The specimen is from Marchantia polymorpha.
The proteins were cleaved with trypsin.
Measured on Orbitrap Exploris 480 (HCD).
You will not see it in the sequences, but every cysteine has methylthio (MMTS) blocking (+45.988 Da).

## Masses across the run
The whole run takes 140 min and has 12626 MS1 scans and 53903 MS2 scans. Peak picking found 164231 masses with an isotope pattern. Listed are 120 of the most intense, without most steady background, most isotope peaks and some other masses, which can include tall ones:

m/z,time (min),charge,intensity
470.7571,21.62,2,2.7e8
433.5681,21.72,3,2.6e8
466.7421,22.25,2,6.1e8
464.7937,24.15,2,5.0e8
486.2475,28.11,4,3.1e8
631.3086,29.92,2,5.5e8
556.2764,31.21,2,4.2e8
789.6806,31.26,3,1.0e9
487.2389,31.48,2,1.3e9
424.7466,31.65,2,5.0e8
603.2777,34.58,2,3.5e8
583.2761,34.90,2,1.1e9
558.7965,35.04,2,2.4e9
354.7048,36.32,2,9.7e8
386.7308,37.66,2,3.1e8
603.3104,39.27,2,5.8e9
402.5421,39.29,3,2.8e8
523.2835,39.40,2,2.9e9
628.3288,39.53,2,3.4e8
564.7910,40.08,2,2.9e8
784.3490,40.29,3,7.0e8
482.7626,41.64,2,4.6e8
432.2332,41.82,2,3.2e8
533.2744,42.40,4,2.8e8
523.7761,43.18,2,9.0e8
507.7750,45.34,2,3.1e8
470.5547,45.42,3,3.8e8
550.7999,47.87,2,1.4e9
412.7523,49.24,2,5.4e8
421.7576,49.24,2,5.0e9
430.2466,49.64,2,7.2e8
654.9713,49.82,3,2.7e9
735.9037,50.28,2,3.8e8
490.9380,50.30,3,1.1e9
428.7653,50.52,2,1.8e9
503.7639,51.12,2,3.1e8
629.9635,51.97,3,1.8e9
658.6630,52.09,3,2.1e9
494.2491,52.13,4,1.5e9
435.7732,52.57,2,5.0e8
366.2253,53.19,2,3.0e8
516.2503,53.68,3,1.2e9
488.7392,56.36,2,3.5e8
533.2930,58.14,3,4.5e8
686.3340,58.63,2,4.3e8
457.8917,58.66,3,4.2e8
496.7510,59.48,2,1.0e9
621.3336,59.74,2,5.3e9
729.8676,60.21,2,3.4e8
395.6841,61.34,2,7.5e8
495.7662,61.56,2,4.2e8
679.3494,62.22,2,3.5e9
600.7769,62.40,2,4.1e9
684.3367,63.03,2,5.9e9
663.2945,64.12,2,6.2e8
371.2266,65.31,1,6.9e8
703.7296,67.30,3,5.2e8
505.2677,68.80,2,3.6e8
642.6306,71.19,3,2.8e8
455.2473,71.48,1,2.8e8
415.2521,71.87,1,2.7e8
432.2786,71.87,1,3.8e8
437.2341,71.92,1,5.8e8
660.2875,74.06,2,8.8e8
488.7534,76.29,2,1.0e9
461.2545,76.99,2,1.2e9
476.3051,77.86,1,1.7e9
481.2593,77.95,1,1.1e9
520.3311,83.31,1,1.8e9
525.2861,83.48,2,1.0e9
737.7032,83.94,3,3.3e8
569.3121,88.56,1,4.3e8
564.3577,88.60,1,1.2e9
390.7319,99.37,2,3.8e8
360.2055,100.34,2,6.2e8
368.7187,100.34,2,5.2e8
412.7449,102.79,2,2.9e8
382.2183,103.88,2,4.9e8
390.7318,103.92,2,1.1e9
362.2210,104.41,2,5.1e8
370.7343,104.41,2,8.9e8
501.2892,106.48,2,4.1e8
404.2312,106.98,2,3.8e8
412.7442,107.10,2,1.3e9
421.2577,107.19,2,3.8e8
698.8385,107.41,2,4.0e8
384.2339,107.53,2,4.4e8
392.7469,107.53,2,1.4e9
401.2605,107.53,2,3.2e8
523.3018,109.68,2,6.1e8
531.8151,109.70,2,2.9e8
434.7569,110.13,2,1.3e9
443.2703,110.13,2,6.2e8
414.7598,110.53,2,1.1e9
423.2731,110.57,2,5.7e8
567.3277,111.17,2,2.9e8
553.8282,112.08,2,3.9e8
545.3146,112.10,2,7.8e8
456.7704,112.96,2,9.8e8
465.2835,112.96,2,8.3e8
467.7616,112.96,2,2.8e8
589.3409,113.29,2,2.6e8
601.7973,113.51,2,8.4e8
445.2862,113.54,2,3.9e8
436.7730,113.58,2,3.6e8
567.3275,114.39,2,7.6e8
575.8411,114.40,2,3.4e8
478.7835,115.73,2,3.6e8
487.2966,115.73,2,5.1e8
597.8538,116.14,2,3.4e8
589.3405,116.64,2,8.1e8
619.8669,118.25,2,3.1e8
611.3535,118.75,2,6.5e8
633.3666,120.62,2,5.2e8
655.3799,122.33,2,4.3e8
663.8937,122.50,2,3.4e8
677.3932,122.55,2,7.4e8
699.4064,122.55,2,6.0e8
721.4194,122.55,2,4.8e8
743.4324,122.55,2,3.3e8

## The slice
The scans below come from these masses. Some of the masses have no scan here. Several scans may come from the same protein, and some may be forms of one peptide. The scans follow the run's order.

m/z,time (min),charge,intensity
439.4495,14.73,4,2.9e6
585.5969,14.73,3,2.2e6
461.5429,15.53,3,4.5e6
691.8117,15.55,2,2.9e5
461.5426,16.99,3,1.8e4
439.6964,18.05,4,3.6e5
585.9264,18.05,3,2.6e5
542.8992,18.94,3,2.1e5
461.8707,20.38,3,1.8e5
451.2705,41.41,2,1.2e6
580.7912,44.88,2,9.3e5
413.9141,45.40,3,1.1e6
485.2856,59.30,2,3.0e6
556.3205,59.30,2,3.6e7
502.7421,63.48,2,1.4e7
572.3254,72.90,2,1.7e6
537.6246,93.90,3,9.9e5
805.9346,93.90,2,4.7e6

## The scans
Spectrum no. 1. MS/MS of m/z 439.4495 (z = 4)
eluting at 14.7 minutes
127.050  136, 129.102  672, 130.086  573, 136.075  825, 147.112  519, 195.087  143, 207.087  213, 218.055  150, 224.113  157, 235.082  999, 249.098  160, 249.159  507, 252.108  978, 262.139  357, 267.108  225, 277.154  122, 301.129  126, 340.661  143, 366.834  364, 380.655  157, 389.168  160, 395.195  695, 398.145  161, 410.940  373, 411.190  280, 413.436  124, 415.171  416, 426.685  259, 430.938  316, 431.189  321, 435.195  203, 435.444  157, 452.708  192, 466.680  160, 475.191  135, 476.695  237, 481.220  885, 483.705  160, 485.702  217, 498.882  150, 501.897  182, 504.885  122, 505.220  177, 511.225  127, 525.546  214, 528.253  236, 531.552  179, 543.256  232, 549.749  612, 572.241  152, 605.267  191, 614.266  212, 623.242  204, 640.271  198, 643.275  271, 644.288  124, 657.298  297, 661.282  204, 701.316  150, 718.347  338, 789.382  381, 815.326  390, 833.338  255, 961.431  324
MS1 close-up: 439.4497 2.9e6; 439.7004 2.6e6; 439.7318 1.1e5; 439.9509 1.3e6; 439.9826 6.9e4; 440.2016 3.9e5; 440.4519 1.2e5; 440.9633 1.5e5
Peak identities: 147.112 -> y1 | 262.139 -> y2 | 718.347 -> y6 | 789.382 -> y7 | 395.195 -> y7++ | 452.708 -> y8++ | 961.431 -> y9 | 481.220 -> y9++ | 549.749 -> y10++ | 366.834 -> y10+++ | 614.266 -> y11++ | 501.897 -> y13+++ | 410.940 -> y14++++ | 252.108 -> b2 | 415.171 -> b3 | 528.253 -> b4 | 657.298 -> b5 | 483.705 -> b8++ | 129.102 -> y1-H2O | 130.086 -> y1-NH3 | 701.316 -> y6-NH3 | 605.267 -> y11-H2O++ | 235.082 -> b2-NH3 | 398.145 -> b3-NH3 | 511.225 -> b4-NH3 | 640.271 -> b5-NH3 | 389.168 -> b6-NH3++ | 475.191 -> b8-NH3++ | 224.113 -> a2 | 435.195 -> prec-NH3++++ | 195.087 -> HG internal | 249.098 -> EH-H2O internal | 249.159 -> YI-CO internal | 267.108 -> EH internal | 277.154 -> YI internal | 301.129 -> HY internal | 543.256 -> HYIE internal | 136.075 -> imm(Y) | 411.190 -> y14++++ isotope | 435.444 -> prec-NH3++++ isotope
Match: NHYIEHGDAGNREDK, 99%
Source protein: Ribosomal protein L30 ferredoxin-like fold domain-containing protein (AXG93_4492s1460, A0A176W789)

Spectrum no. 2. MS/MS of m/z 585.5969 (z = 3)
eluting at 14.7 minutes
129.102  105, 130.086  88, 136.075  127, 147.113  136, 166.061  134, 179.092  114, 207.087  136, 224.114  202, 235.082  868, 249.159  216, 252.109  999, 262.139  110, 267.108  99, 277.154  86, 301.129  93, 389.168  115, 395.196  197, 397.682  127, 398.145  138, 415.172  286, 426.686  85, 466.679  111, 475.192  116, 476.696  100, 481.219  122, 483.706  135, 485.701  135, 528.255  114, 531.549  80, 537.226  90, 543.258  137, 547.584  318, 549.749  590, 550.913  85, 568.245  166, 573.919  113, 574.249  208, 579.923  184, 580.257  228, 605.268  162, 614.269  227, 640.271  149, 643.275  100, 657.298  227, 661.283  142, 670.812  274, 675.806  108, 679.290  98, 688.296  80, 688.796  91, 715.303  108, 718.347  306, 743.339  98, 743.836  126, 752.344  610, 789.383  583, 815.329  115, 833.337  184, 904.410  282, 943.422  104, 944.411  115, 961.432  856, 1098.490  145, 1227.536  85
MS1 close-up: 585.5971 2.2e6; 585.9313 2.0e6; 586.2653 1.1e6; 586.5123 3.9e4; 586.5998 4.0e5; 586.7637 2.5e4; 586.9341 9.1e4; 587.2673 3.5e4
The same neutral mass as scan 1, at another charge and at about the same time. Shared peaks include scan 1's y2, y6, y7, y7++, y9, y9++, y10++ and y11++.
Peak identities: 147.113 -> y1 | 262.139 -> y2 | 718.347 -> y6 | 789.383 -> y7 | 395.196 -> y7++ | 904.410 -> y8 | 961.432 -> y9 | 481.219 -> y9++ | 1098.490 -> y10 | 549.749 -> y10++ | 1227.536 -> y11 | 614.269 -> y11++ | 670.812 -> y12++ | 752.344 -> y13++ | 547.584 -> y14+++ | 252.109 -> b2 | 415.172 -> b3 | 528.255 -> b4 | 657.298 -> b5 | 397.682 -> b6++ | 483.706 -> b8++ | 129.102 -> y1-H2O | 130.086 -> y1-NH3 | 943.422 -> y9-H2O | 944.411 -> y9-NH3 | 605.268 -> y11-H2O++ | 743.339 -> y13-H2O++ | 743.836 -> y13-NH3++ | 235.082 -> b2-NH3 | 398.145 -> b3-NH3 | 640.271 -> b5-NH3 | 389.168 -> b6-NH3++ | 475.192 -> b8-NH3++ | 224.114 -> a2 | 579.923 -> prec-NH3+++ | 249.159 -> YI-CO internal | 267.108 -> EH internal | 277.154 -> YI internal | 301.129 -> HY internal | 543.258 -> HYIE internal | 136.075 -> imm(Y) | 580.257 -> prec-NH3+++ isotope
Match: NHYIEHGDAGNREDK, 99%
Source protein: Ribosomal protein L30 ferredoxin-like fold domain-containing protein (AXG93_4492s1460, A0A176W789)

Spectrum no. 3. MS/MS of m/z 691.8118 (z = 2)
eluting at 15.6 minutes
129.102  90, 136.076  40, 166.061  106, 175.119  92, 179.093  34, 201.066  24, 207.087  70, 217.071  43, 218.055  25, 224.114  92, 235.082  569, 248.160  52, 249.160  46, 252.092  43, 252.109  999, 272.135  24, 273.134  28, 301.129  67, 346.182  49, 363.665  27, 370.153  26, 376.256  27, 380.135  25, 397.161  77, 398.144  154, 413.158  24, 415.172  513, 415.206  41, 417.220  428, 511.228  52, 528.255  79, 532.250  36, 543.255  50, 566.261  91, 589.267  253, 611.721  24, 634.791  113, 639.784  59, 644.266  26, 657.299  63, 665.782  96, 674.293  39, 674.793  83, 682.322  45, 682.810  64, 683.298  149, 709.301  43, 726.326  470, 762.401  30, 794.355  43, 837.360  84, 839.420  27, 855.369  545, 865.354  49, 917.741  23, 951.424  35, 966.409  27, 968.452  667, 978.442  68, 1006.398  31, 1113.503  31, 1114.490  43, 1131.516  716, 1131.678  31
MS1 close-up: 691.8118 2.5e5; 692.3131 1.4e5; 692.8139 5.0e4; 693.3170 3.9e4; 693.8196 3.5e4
Against scan 2, the neutral mass is about 372.16 Da lighter. The peaks in common include that scan's b2, b3, b4 and b5. Moved by the same mass: scan 2's y6 to 346.182 (y3 here), y7 to 417.220 (y4 here), y8 to 532.250 (y5 here), y9 to 589.267 (y6 here), y10 to 726.326 (y7 here).
Peak identities: 175.119 -> y1 | 346.182 -> y3 | 417.220 -> y4 | 532.250 -> y5 | 589.267 -> y6 | 726.326 -> y7 | 363.665 -> y7++ | 855.369 -> y8 | 968.452 -> y9 | 1131.516 -> y10 | 566.261 -> y10++ | 634.791 -> y11++ | 252.109 -> b2 | 415.172 -> b3 | 528.255 -> b4 | 657.299 -> b5 | 794.355 -> b6 | 966.409 -> b8 | 272.135 -> y2-NH3 | 709.301 -> y7-NH3 | 837.360 -> y8-H2O | 951.424 -> y9-NH3 | 1113.503 -> y10-H2O | 1114.490 -> y10-NH3 | 235.082 -> b2-NH3 | 397.161 -> b3-H2O | 398.144 -> b3-NH3 | 511.228 -> b4-NH3 | 224.114 -> a2 | 682.810 -> prec-H2O++ | 683.298 -> prec-NH3++ | 273.134 -> HY-CO internal | 301.129 -> HY internal | 543.255 -> HYIE internal | 136.076 -> imm(Y)
Match: NHYIEHGDAGNR, 99%
Source protein: Ribosomal protein L30 ferredoxin-like fold domain-containing protein (AXG93_4492s1460, A0A176W789)

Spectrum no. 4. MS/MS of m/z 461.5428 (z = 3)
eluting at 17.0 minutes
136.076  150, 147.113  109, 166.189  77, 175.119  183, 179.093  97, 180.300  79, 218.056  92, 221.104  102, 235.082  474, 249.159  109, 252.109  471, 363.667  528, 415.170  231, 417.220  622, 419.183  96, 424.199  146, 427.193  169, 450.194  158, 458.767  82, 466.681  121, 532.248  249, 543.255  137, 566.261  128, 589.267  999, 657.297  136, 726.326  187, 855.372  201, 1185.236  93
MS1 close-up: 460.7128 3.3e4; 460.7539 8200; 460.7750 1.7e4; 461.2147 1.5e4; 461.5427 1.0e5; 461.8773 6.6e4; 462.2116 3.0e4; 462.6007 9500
The same neutral mass as scan 3, in a different charge state. Shared peaks include that scan's y1, y4, y5, y6, y7, y7++, y8 and y10++.
Peak identities: 175.119 -> y1 | 417.220 -> y4 | 532.248 -> y5 | 589.267 -> y6 | 726.326 -> y7 | 363.667 -> y7++ | 855.372 -> y8 | 566.261 -> y10++ | 252.109 -> b2 | 415.170 -> b3 | 657.297 -> b5 | 419.183 -> y8-H2O++ | 235.082 -> b2-NH3 | 543.255 -> HYIE internal | 136.076 -> imm(Y)
Match: NHYIEHGDAGNR, 99%
Source protein: Ribosomal protein L30 ferredoxin-like fold domain-containing protein (AXG93_4492s1460, A0A176W789)

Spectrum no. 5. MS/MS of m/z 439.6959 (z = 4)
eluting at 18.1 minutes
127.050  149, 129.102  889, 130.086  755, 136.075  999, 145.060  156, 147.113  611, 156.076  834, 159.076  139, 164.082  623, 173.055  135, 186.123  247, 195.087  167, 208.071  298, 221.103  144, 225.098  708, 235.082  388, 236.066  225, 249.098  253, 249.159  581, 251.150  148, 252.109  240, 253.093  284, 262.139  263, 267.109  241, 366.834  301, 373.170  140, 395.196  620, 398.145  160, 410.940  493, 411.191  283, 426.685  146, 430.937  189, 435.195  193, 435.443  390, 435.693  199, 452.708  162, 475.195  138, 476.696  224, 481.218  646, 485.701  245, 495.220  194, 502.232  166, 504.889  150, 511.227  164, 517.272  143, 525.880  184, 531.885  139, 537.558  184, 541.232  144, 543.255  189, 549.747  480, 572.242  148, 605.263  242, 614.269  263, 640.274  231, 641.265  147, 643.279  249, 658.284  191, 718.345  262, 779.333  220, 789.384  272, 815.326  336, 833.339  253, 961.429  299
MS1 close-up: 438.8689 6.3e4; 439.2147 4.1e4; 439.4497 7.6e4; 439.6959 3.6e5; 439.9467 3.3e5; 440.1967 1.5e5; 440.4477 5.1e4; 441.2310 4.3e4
Relative to scan 1, this peptide measures about 0.99 Da heavier. Recurring here: scan 1's y7++, y8++, y9, y9++, y10++, y10+++, y11++ and y14++++. Shifted by that mass: scan 1's b2 to 253.093, b5 to 658.284.
Peak identities: 147.113 -> y1 | 262.139 -> y2 | 718.345 -> y6 | 789.384 -> y7 | 395.196 -> y7++ | 452.708 -> y8++ | 961.429 -> y9 | 481.218 -> y9++ | 549.747 -> y10++ | 366.834 -> y10+++ | 614.269 -> y11++ | 410.940 -> y14++++ | 253.093 -> b2 | 127.050 -> b2++ | 658.284 -> b5 | 426.685 -> b7++ | 129.102 -> y1-H2O | 130.086 -> y1-NH3 | 373.170 -> y3-H2O | 541.232 -> y10-NH3++ | 605.263 -> y11-H2O++ | 235.082 -> b2-H2O | 236.066 -> b2-NH3 | 398.145 -> b3-H2O | 511.227 -> b4-H2O | 640.274 -> b5-H2O | 475.195 -> b8-H2O++ | 225.098 -> a2 | 435.195 -> prec-H2O++++ | 435.443 -> prec-NH3++++ | 145.060 -> GD-CO internal | 173.055 -> GD internal | 195.087 -> HG internal | 249.098 -> EH-H2O internal | 267.109 -> EH internal | 543.255 -> HYIE internal | 136.075 -> imm(Y) | 411.191 -> y14++++ isotope | 435.693 -> prec-NH3++++ isotope
Match: N[Deamidated]HYIEHGDAGNREDK, 98%
Source protein: Ribosomal protein L30 ferredoxin-like fold domain-containing protein (AXG93_4492s1460, A0A176W789)

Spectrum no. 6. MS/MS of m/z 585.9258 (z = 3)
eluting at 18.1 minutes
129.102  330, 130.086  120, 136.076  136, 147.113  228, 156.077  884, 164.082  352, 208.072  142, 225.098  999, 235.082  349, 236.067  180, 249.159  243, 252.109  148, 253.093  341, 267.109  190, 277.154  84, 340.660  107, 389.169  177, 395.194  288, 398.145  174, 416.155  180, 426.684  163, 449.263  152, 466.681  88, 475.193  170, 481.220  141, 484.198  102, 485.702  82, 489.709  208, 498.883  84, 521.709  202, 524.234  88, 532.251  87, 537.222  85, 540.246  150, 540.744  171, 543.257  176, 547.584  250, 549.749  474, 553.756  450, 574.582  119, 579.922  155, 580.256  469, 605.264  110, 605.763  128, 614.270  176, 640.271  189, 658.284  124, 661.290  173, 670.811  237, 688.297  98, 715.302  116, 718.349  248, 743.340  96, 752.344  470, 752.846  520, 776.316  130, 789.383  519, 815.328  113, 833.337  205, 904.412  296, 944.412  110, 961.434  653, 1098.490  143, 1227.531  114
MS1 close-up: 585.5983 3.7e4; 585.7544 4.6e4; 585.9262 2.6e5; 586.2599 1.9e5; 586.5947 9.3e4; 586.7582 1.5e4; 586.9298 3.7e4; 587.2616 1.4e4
Same neutral mass as scan 5, in a different charge state and at about the same time. Recurring here: scan 5's y1, y6, y7, y7++, y9, y9++, y10++ and y11++.
Peak identities: 147.113 -> y1 | 718.349 -> y6 | 789.383 -> y7 | 395.194 -> y7++ | 904.412 -> y8 | 961.434 -> y9 | 481.220 -> y9++ | 1098.490 -> y10 | 549.749 -> y10++ | 1227.531 -> y11 | 614.270 -> y11++ | 670.811 -> y12++ | 752.344 -> y13++ | 547.584 -> y14+++ | 253.093 -> b2 | 416.155 -> b3 | 658.284 -> b5 | 426.684 -> b7++ | 484.198 -> b8++ | 129.102 -> y1-H2O | 130.086 -> y1-NH3 | 944.412 -> y9-NH3 | 540.744 -> y10-H2O++ | 605.264 -> y11-H2O++ | 605.763 -> y11-NH3++ | 743.340 -> y13-H2O++ | 235.082 -> b2-H2O | 236.067 -> b2-NH3 | 398.145 -> b3-H2O | 640.271 -> b5-H2O | 389.169 -> b6-H2O++ | 475.193 -> b8-H2O++ | 225.098 -> a2 | 579.922 -> prec-H2O+++ | 580.256 -> prec-NH3+++ | 249.159 -> YI-CO internal | 267.109 -> EH internal | 277.154 -> YI internal | 543.257 -> HYIE internal | 136.076 -> imm(Y) | 752.846 -> y13++ isotope
Match: N[Deamidated]HYIEHGDAGNREDK, 98%
Source protein: Ribosomal protein L30 ferredoxin-like fold domain-containing protein (AXG93_4492s1460, A0A176W789)

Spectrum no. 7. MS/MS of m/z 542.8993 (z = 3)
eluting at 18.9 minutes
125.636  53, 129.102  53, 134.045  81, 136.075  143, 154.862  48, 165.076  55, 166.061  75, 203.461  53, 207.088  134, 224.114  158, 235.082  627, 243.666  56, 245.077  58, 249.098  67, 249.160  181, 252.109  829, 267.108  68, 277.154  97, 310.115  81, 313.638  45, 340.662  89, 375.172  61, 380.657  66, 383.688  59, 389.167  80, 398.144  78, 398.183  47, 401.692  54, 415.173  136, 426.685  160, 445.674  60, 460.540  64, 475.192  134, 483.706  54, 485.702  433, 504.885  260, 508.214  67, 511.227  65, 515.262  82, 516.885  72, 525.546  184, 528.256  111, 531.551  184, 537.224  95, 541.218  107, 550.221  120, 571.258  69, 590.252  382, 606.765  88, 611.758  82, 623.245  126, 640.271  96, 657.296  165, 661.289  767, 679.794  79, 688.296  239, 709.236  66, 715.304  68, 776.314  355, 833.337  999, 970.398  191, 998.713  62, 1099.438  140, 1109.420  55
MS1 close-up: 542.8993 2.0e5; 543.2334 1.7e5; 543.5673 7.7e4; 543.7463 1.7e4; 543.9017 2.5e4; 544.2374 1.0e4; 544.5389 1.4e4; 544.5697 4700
Against scan 2, the neutral mass is about 128.09 Da lighter. The peaks in common include scan 2's b2, b3, b4, b5 and b8++. Moved by the same mass: scan 2's y2 to 134.045 (y1 here), y6 to 590.252 (y5 here), y7 to 661.289 (y6 here), y8 to 776.314 (y7 here), y9 to 833.337 (y8 here).
Peak identities: 134.045 -> y1 | 590.252 -> y5 | 661.289 -> y6 | 776.314 -> y7 | 833.337 -> y8 | 970.398 -> y9 | 485.702 -> y9++ | 1099.438 -> y10 | 550.221 -> y10++ | 606.765 -> y11++ | 688.296 -> y12++ | 504.885 -> y13+++ | 252.109 -> b2 | 415.173 -> b3 | 528.256 -> b4 | 657.296 -> b5 | 483.706 -> b8++ | 245.077 -> y2-H2O | 541.218 -> y10-H2O++ | 235.082 -> b2-NH3 | 398.144 -> b3-NH3 | 511.227 -> b4-NH3 | 640.271 -> b5-NH3 | 389.167 -> b6-NH3++ | 475.192 -> b8-NH3++ | 224.114 -> a2 | 537.224 -> prec-NH3+++ | 249.098 -> EH-H2O internal | 249.160 -> YI-CO internal | 267.108 -> EH internal | 277.154 -> YI internal | 310.115 -> HGD internal | 136.075 -> imm(Y)
Match: NHYIEHGDAGNRED, 99%
Source protein: Ribosomal protein L30 ferredoxin-like fold domain-containing protein (AXG93_4492s1460, A0A176W789)

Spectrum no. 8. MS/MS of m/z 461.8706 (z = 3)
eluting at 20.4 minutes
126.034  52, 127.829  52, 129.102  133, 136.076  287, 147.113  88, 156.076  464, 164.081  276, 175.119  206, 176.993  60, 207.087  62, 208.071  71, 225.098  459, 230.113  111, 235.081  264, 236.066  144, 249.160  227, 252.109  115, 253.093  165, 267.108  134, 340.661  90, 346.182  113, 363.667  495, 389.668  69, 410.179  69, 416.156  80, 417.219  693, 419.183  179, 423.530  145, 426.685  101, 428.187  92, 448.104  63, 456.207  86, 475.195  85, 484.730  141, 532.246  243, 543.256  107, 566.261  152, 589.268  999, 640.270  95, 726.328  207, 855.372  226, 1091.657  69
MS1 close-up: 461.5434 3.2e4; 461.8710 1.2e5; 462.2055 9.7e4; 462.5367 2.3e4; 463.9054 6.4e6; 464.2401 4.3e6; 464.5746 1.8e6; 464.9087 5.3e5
Compared with scan 3, this peptide measures about 0.98 Da heavier. Recurring here: scan 3's y3, y4, y5, y6, y7, y7++, y8 and y10++. Shifted by that mass: scan 3's b2 to 253.093, b3 to 416.156.
Peak identities: 175.119 -> y1 | 346.182 -> y3 | 417.219 -> y4 | 532.246 -> y5 | 589.268 -> y6 | 726.328 -> y7 | 363.667 -> y7++ | 855.372 -> y8 | 428.187 -> y8++ | 484.730 -> y9++ | 566.261 -> y10++ | 423.530 -> y11+++ | 253.093 -> b2 | 416.156 -> b3 | 426.685 -> b7++ | 419.183 -> y8-H2O++ | 235.081 -> b2-H2O | 236.066 -> b2-NH3 | 640.270 -> b5-H2O | 475.195 -> b8-H2O++ | 225.098 -> a2 | 267.108 -> EH internal | 543.256 -> HYIE internal | 136.076 -> imm(Y)
Match: N[Deamidated]HYIEHGDAGNR, 98%
Source protein: Ribosomal protein L30 ferredoxin-like fold domain-containing protein (AXG93_4492s1460, A0A176W789)

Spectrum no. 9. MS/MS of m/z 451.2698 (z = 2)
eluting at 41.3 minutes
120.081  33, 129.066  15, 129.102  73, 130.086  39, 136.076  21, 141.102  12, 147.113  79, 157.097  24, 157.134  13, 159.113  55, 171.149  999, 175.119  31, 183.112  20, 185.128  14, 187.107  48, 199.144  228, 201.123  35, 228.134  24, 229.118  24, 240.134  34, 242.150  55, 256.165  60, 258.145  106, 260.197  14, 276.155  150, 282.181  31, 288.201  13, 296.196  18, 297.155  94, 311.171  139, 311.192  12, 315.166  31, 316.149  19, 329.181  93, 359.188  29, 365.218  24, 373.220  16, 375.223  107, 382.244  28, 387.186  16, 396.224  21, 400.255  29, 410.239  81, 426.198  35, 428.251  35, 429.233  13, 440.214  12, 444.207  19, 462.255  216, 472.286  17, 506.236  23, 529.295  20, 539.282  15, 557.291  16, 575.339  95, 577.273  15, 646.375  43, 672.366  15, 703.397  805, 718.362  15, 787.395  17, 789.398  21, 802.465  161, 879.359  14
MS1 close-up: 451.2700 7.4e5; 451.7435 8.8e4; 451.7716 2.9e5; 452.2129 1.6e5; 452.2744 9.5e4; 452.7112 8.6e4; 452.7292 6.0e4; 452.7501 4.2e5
Peak identities: 147.113 -> y1 | 276.155 -> y2 | 375.223 -> y3 | 462.255 -> y4 | 575.339 -> y5 | 646.375 -> y6 | 703.397 -> y7 | 802.465 -> y8 | 199.144 -> b2 | 256.165 -> b3 | 129.102 -> y1-H2O | 130.086 -> y1-NH3 | 258.145 -> y2-H2O | 171.149 -> a2 | 129.066 -> GA internal | 157.097 -> VG internal | 157.134 -> AI-CO internal | 159.113 -> SV-CO internal | 183.112 -> IS-H2O internal | 185.128 -> AI internal | 187.107 -> SV internal | 201.123 -> IS internal | 228.134 -> VGA internal | 229.118 -> VE internal | 242.150 -> GAI internal | 316.149 -> SVE internal | 329.181 -> GAIS internal | 429.233 -> ISVE internal
Match: VVGAISVEK, 99%
Source protein: Uncharacterized protein (AXG93_4225s1080, A0A176WTF6)

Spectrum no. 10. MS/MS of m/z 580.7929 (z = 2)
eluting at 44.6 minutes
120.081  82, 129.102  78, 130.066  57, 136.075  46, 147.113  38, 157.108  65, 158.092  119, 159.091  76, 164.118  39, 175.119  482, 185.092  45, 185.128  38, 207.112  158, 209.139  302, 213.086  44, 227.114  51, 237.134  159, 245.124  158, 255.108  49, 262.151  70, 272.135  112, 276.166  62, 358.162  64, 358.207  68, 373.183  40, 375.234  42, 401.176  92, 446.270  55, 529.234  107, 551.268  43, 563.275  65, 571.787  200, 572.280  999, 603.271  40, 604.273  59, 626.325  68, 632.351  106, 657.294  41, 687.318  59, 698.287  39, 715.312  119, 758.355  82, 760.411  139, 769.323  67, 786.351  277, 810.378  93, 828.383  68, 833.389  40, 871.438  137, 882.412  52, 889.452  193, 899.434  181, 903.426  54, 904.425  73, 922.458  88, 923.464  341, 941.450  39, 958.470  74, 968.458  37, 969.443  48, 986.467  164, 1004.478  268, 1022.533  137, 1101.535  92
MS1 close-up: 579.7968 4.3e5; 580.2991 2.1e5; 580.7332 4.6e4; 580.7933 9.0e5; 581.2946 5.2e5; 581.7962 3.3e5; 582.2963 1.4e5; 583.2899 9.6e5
Peak identities: 175.119 -> y1 | 262.151 -> y2 | 375.234 -> y3 | 446.270 -> y4 | 632.351 -> y5 | 760.411 -> y6 | 889.452 -> y7 | 1004.478 -> y8 | 272.135 -> b2 | 401.176 -> b3 | 529.234 -> b4 | 715.312 -> b5 | 358.162 -> b5++ | 786.351 -> b6 | 899.434 -> b7 | 986.467 -> b8 | 157.108 -> y1-H2O | 158.092 -> y1-NH3 | 245.124 -> y2-NH3 | 358.207 -> y3-NH3 | 871.438 -> y7-H2O | 255.108 -> b2-NH3 | 698.287 -> b5-NH3 | 769.323 -> b6-NH3 | 882.412 -> b7-NH3 | 968.458 -> b8-H2O | 969.443 -> b8-NH3 | 373.183 -> a3 | 687.318 -> a5 | 758.355 -> a6 | 958.470 -> a8 | 571.787 -> prec-H2O++ | 572.280 -> prec-NH3++ | 185.128 -> AL internal | 159.091 -> imm(W)
Match: RDEQWALSR, 99%
Source protein: Ribosomal protein L30 ferredoxin-like fold domain-containing protein (AXG93_4492s1460, A0A176W789)

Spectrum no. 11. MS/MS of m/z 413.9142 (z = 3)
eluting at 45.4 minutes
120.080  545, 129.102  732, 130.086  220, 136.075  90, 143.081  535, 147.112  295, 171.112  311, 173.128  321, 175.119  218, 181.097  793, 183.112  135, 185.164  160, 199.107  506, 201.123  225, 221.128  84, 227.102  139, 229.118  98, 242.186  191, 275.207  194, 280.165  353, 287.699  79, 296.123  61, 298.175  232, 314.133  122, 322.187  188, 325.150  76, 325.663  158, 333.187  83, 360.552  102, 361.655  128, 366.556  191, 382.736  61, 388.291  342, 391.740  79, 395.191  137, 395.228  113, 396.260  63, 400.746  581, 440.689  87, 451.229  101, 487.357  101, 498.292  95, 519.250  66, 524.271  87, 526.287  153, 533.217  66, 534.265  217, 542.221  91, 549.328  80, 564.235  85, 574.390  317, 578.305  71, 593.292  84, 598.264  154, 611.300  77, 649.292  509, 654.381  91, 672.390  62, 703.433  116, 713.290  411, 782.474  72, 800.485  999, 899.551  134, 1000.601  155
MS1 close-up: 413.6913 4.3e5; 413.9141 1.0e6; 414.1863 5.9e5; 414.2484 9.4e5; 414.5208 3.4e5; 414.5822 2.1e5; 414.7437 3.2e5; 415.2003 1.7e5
Peak identities: 147.112 -> y1 | 275.207 -> y2 | 388.291 -> y3 | 487.357 -> y4 | 574.390 -> y5 | 287.699 -> y5++ | 703.433 -> y6 | 800.485 -> y7 | 400.746 -> y7++ | 899.551 -> y8 | 1000.601 -> y9 | 549.328 -> y10++ | 366.556 -> y10+++ | 143.081 -> b2 | 129.102 -> y1-H2O | 130.086 -> y1-NH3 | 782.474 -> y7-H2O | 391.740 -> y7-H2O++ | 280.165 -> PTV-H2O internal | 296.123 -> PES-H2O internal | 298.175 -> PTV internal | 314.133 -> PES internal | 395.228 -> PTVP internal | 524.271 -> PTVPE internal | 526.287 -> PESVL internal | 611.300 -> PTVPES internal | 654.381 -> PESVLK internal
Match: AAPTVPESVLKK, 99%
Source protein: Ribosomal protein L30 ferredoxin-like fold domain-containing protein (AXG93_4492s1460, A0A176W789)

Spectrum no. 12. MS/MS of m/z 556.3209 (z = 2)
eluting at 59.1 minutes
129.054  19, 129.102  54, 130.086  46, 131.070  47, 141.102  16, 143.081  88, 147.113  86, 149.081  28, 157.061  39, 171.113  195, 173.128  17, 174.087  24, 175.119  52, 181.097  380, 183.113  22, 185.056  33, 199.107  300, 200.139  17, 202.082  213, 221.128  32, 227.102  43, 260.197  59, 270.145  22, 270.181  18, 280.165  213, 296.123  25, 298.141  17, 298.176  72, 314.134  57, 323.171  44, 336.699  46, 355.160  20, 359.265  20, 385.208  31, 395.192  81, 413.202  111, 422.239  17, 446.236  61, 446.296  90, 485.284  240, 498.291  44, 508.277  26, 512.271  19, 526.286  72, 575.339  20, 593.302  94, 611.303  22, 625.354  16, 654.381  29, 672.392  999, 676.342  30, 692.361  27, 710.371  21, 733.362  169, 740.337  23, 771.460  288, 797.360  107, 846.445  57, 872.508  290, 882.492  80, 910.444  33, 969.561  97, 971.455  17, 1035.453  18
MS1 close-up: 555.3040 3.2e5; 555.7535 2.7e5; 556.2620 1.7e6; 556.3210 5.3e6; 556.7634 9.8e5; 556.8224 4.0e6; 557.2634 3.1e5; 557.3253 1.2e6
Compared with scan 11, the neutral mass is about 128.09 Da lighter. The peaks in common include that scan's b2 and y1. Moved by the same mass: that scan's y3 to 260.197 (y2 here), y4 to 359.265 (y3 here), y5 to 446.296 (y4 here), y6 to 575.339 (y5 here), y7 to 672.392 (y6 here).
Peak identities: 147.113 -> y1 | 260.197 -> y2 | 359.265 -> y3 | 446.296 -> y4 | 575.339 -> y5 | 672.392 -> y6 | 336.699 -> y6++ | 771.460 -> y7 | 872.508 -> y8 | 969.561 -> y9 | 485.284 -> y9++ | 143.081 -> b2 | 129.102 -> y1-H2O | 130.086 -> y1-NH3 | 654.381 -> y6-H2O | 323.171 -> b4-H2O | 422.239 -> b5-H2O | 171.113 -> PT-CO internal | 181.097 -> PT-H2O internal | 199.107 -> PT internal | 227.102 -> PE internal | 270.145 -> APT internal | 280.165 -> PTV-H2O internal | 296.123 -> PES-H2O internal | 298.176 -> PTV internal | 314.134 -> PES internal | 413.202 -> VPES internal | 526.286 -> PESVL internal | 611.303 -> PTVPES internal
Match: AAPTVPESVLK, 99%
Source protein: Ribosomal protein L30 ferredoxin-like fold domain-containing protein (AXG93_4492s1460, A0A176W789)

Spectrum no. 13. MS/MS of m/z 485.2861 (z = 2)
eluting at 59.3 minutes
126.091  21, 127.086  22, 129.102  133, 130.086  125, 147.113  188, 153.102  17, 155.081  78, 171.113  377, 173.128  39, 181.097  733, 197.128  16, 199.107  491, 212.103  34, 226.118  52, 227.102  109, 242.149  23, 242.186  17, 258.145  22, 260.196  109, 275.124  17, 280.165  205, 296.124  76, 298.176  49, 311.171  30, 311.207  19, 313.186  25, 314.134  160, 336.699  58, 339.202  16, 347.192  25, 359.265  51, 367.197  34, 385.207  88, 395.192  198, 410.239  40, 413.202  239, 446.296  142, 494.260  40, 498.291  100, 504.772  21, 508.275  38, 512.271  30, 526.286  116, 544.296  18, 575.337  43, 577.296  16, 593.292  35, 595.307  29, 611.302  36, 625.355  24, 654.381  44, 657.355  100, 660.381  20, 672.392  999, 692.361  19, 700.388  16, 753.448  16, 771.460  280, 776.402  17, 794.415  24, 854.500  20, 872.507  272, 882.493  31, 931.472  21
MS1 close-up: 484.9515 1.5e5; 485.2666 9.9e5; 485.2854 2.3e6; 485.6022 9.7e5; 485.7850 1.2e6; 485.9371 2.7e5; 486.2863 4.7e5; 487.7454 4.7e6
Against scan 12, the neutral mass is about 142.07 Da lighter. The two peak together, so the shorter may have broken off the longer in the ion source. Recurring here: scan 12's y2, y3, y4, y5, y6, y6++, y7 and y8.
Peak identities: 147.113 -> y1 | 260.196 -> y2 | 359.265 -> y3 | 446.296 -> y4 | 575.337 -> y5 | 672.392 -> y6 | 336.699 -> y6++ | 771.460 -> y7 | 872.507 -> y8 | 199.107 -> b2 | 298.176 -> b3 | 611.302 -> b6 | 129.102 -> y1-H2O | 130.086 -> y1-NH3 | 242.186 -> y2-H2O | 654.381 -> y6-H2O | 753.448 -> y7-H2O | 854.500 -> y8-H2O | 181.097 -> b2-H2O | 280.165 -> b3-H2O | 593.292 -> b6-H2O | 692.361 -> b7-H2O | 171.113 -> a2 | 197.128 -> VP internal | 227.102 -> PE internal | 296.124 -> PES-H2O internal | 314.134 -> PES internal | 413.202 -> VPES internal | 526.286 -> PESVL internal
Match: PTVPESVLK, 90%
Source protein: Ribosomal protein L30 ferredoxin-like fold domain-containing protein (AXG93_4492s1460, A0A176W789)

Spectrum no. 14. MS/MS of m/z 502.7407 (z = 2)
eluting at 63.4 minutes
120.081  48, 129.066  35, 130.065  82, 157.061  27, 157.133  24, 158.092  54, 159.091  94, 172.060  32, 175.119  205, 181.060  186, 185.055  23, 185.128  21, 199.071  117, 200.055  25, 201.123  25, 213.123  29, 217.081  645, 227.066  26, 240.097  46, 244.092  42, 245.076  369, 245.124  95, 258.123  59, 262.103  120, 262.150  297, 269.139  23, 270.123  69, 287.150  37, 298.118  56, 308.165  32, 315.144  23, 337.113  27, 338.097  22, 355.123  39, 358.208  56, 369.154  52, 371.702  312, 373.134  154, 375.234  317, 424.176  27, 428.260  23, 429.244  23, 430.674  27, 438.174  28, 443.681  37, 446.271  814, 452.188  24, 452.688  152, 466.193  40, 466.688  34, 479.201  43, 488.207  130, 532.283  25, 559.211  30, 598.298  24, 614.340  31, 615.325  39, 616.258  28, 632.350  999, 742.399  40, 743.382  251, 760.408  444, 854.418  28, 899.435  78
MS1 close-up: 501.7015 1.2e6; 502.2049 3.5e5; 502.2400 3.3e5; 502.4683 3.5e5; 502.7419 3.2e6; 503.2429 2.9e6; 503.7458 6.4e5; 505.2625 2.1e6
Against scan 10, this peptide measures about 156.10 Da lighter. Shared peaks include that scan's y1, y2, y3, y4, y5 and y6. Moved by the same mass: scan 10's b3 to 245.076 (b2 here), b4 to 373.134 (b3 here), b5 to 559.211 (b4 here).
Peak identities: 175.119 -> y1 | 262.150 -> y2 | 375.234 -> y3 | 446.271 -> y4 | 632.350 -> y5 | 760.408 -> y6 | 245.076 -> b2 | 373.134 -> b3 | 559.211 -> b4 | 158.092 -> y1-NH3 | 245.124 -> y2-NH3 | 358.208 -> y3-NH3 | 428.260 -> y4-H2O | 429.244 -> y4-NH3 | 614.340 -> y5-H2O | 615.325 -> y5-NH3 | 308.165 -> y5-NH3++ | 742.399 -> y6-H2O | 743.382 -> y6-NH3 | 371.702 -> y6-H2O++ | 227.066 -> b2-H2O | 355.123 -> b3-H2O | 217.081 -> a2 | 157.133 -> AL-CO internal | 185.128 -> AL internal | 201.123 -> LS internal | 258.123 -> WA internal | 287.150 -> QW-CO internal | 315.144 -> QW internal | 159.091 -> imm(W)
Match: DEQWALSR, 99%
Source protein: Ribosomal protein L30 ferredoxin-like fold domain-containing protein (AXG93_4492s1460, A0A176W789)

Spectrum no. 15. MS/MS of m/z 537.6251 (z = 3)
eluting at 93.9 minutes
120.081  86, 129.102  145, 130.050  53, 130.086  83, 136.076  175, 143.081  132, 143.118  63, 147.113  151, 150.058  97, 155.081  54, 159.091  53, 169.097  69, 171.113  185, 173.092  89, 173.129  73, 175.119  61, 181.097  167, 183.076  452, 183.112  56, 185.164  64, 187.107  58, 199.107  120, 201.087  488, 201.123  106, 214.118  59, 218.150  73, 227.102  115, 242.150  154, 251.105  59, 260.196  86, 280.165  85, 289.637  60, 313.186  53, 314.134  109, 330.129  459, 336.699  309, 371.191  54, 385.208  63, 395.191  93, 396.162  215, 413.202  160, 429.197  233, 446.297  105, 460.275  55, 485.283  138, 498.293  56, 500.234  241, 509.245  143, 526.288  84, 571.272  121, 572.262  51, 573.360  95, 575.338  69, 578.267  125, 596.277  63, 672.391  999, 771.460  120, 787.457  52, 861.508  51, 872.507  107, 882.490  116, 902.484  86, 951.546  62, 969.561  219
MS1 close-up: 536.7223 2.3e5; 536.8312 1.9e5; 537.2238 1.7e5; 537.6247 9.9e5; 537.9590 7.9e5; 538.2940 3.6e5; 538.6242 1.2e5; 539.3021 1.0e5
Against scan 12, this peptide measures about 499.23 Da heavier. Shared peaks include that scan's y4, y5, y6, y6++, y7, y8, y9 and y9++.
Peak identities: 147.113 -> y1 | 260.196 -> y2 | 446.297 -> y4 | 575.338 -> y5 | 672.391 -> y6 | 336.699 -> y6++ | 771.460 -> y7 | 872.507 -> y8 | 969.561 -> y9 | 485.283 -> y9++ | 130.050 -> b1 | 201.087 -> b2 | 330.129 -> b3 | 429.197 -> b4 | 500.234 -> b5 | 571.272 -> b6 | 129.102 -> y1-H2O | 130.086 -> y1-NH3 | 951.546 -> y9-H2O | 183.076 -> b2-H2O | 173.092 -> a2 | 143.081 -> AA internal | 143.118 -> VA-CO internal | 169.097 -> AP internal | 171.113 -> VA internal | 173.129 -> TV-CO internal | 181.097 -> PT-H2O internal | 183.112 -> TV-H2O internal | 187.107 -> SV internal | 199.107 -> PT internal | 201.123 -> TV internal | 214.118 -> AAA internal | 227.102 -> PE internal | 242.150 -> VAA internal | 313.186 -> VAAA internal | 314.134 -> PES internal | 371.191 -> AEVA internal | 413.202 -> VPES internal | 526.288 -> PESVL internal
Match: [Acetyl]-SAEVAAAPTVPESVLK, 99%
Source protein: Ribosomal protein L30 ferredoxin-like fold domain-containing protein (AXG93_4492s1460, A0A176W789)

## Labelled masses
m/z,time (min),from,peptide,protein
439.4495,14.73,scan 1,NHYIEHGDAGNREDK,Ribosomal protein L30 ferredoxin-like fold domain-containing protein (A0A176W789)
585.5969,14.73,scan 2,NHYIEHGDAGNREDK,Ribosomal protein L30 ferredoxin-like fold domain-containing protein (A0A176W789)
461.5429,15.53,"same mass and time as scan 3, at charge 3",NHYIEHGDAGNR,Ribosomal protein L30 ferredoxin-like fold domain-containing protein (A0A176W789)
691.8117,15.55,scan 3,NHYIEHGDAGNR,Ribosomal protein L30 ferredoxin-like fold domain-containing protein (A0A176W789)
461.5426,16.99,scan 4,NHYIEHGDAGNR,Ribosomal protein L30 ferredoxin-like fold domain-containing protein (A0A176W789)
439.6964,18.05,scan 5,N[Deamidated]HYIEHGDAGNREDK,Ribosomal protein L30 ferredoxin-like fold domain-containing protein (A0A176W789)
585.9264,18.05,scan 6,N[Deamidated]HYIEHGDAGNREDK,Ribosomal protein L30 ferredoxin-like fold domain-containing protein (A0A176W789)
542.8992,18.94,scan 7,NHYIEHGDAGNRED,Ribosomal protein L30 ferredoxin-like fold domain-containing protein (A0A176W789)
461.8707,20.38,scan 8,N[Deamidated]HYIEHGDAGNR,Ribosomal protein L30 ferredoxin-like fold domain-containing protein (A0A176W789)
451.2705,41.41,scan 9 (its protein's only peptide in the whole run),VVGAISVEK,Uncharacterized protein (A0A176WTF6) (rests on one peptide)
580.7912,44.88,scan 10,RDEQWALSR,Ribosomal protein L30 ferredoxin-like fold domain-containing protein (A0A176W789)
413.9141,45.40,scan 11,AAPTVPESVLKK,Ribosomal protein L30 ferredoxin-like fold domain-containing protein (A0A176W789)
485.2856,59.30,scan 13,PTVPESVLK,Ribosomal protein L30 ferredoxin-like fold domain-containing protein (A0A176W789)
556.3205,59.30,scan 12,AAPTVPESVLK,Ribosomal protein L30 ferredoxin-like fold domain-containing protein (A0A176W789)
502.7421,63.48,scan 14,DEQWALSR,Ribosomal protein L30 ferredoxin-like fold domain-containing protein (A0A176W789)
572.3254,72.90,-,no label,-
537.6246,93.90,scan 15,[Acetyl]-SAEVAAAPTVPESVLK,Ribosomal protein L30 ferredoxin-like fold domain-containing protein (A0A176W789)
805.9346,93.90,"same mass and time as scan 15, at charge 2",[Acetyl]-SAEVAAAPTVPESVLK,Ribosomal protein L30 ferredoxin-like fold domain-containing protein (A0A176W789)

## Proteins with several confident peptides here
- Scans 1, 2, 3, 4, 5, 6, 7, 8, 10, 11, 12, 13, 14 and 15: 9 peptides of Ribosomal protein L30 ferredoxin-like fold domain-containing protein (AXG93_4492s1460, A0A176W789). These scans cover residues 2-18, 21-29 and 222-236 of its 245 residues.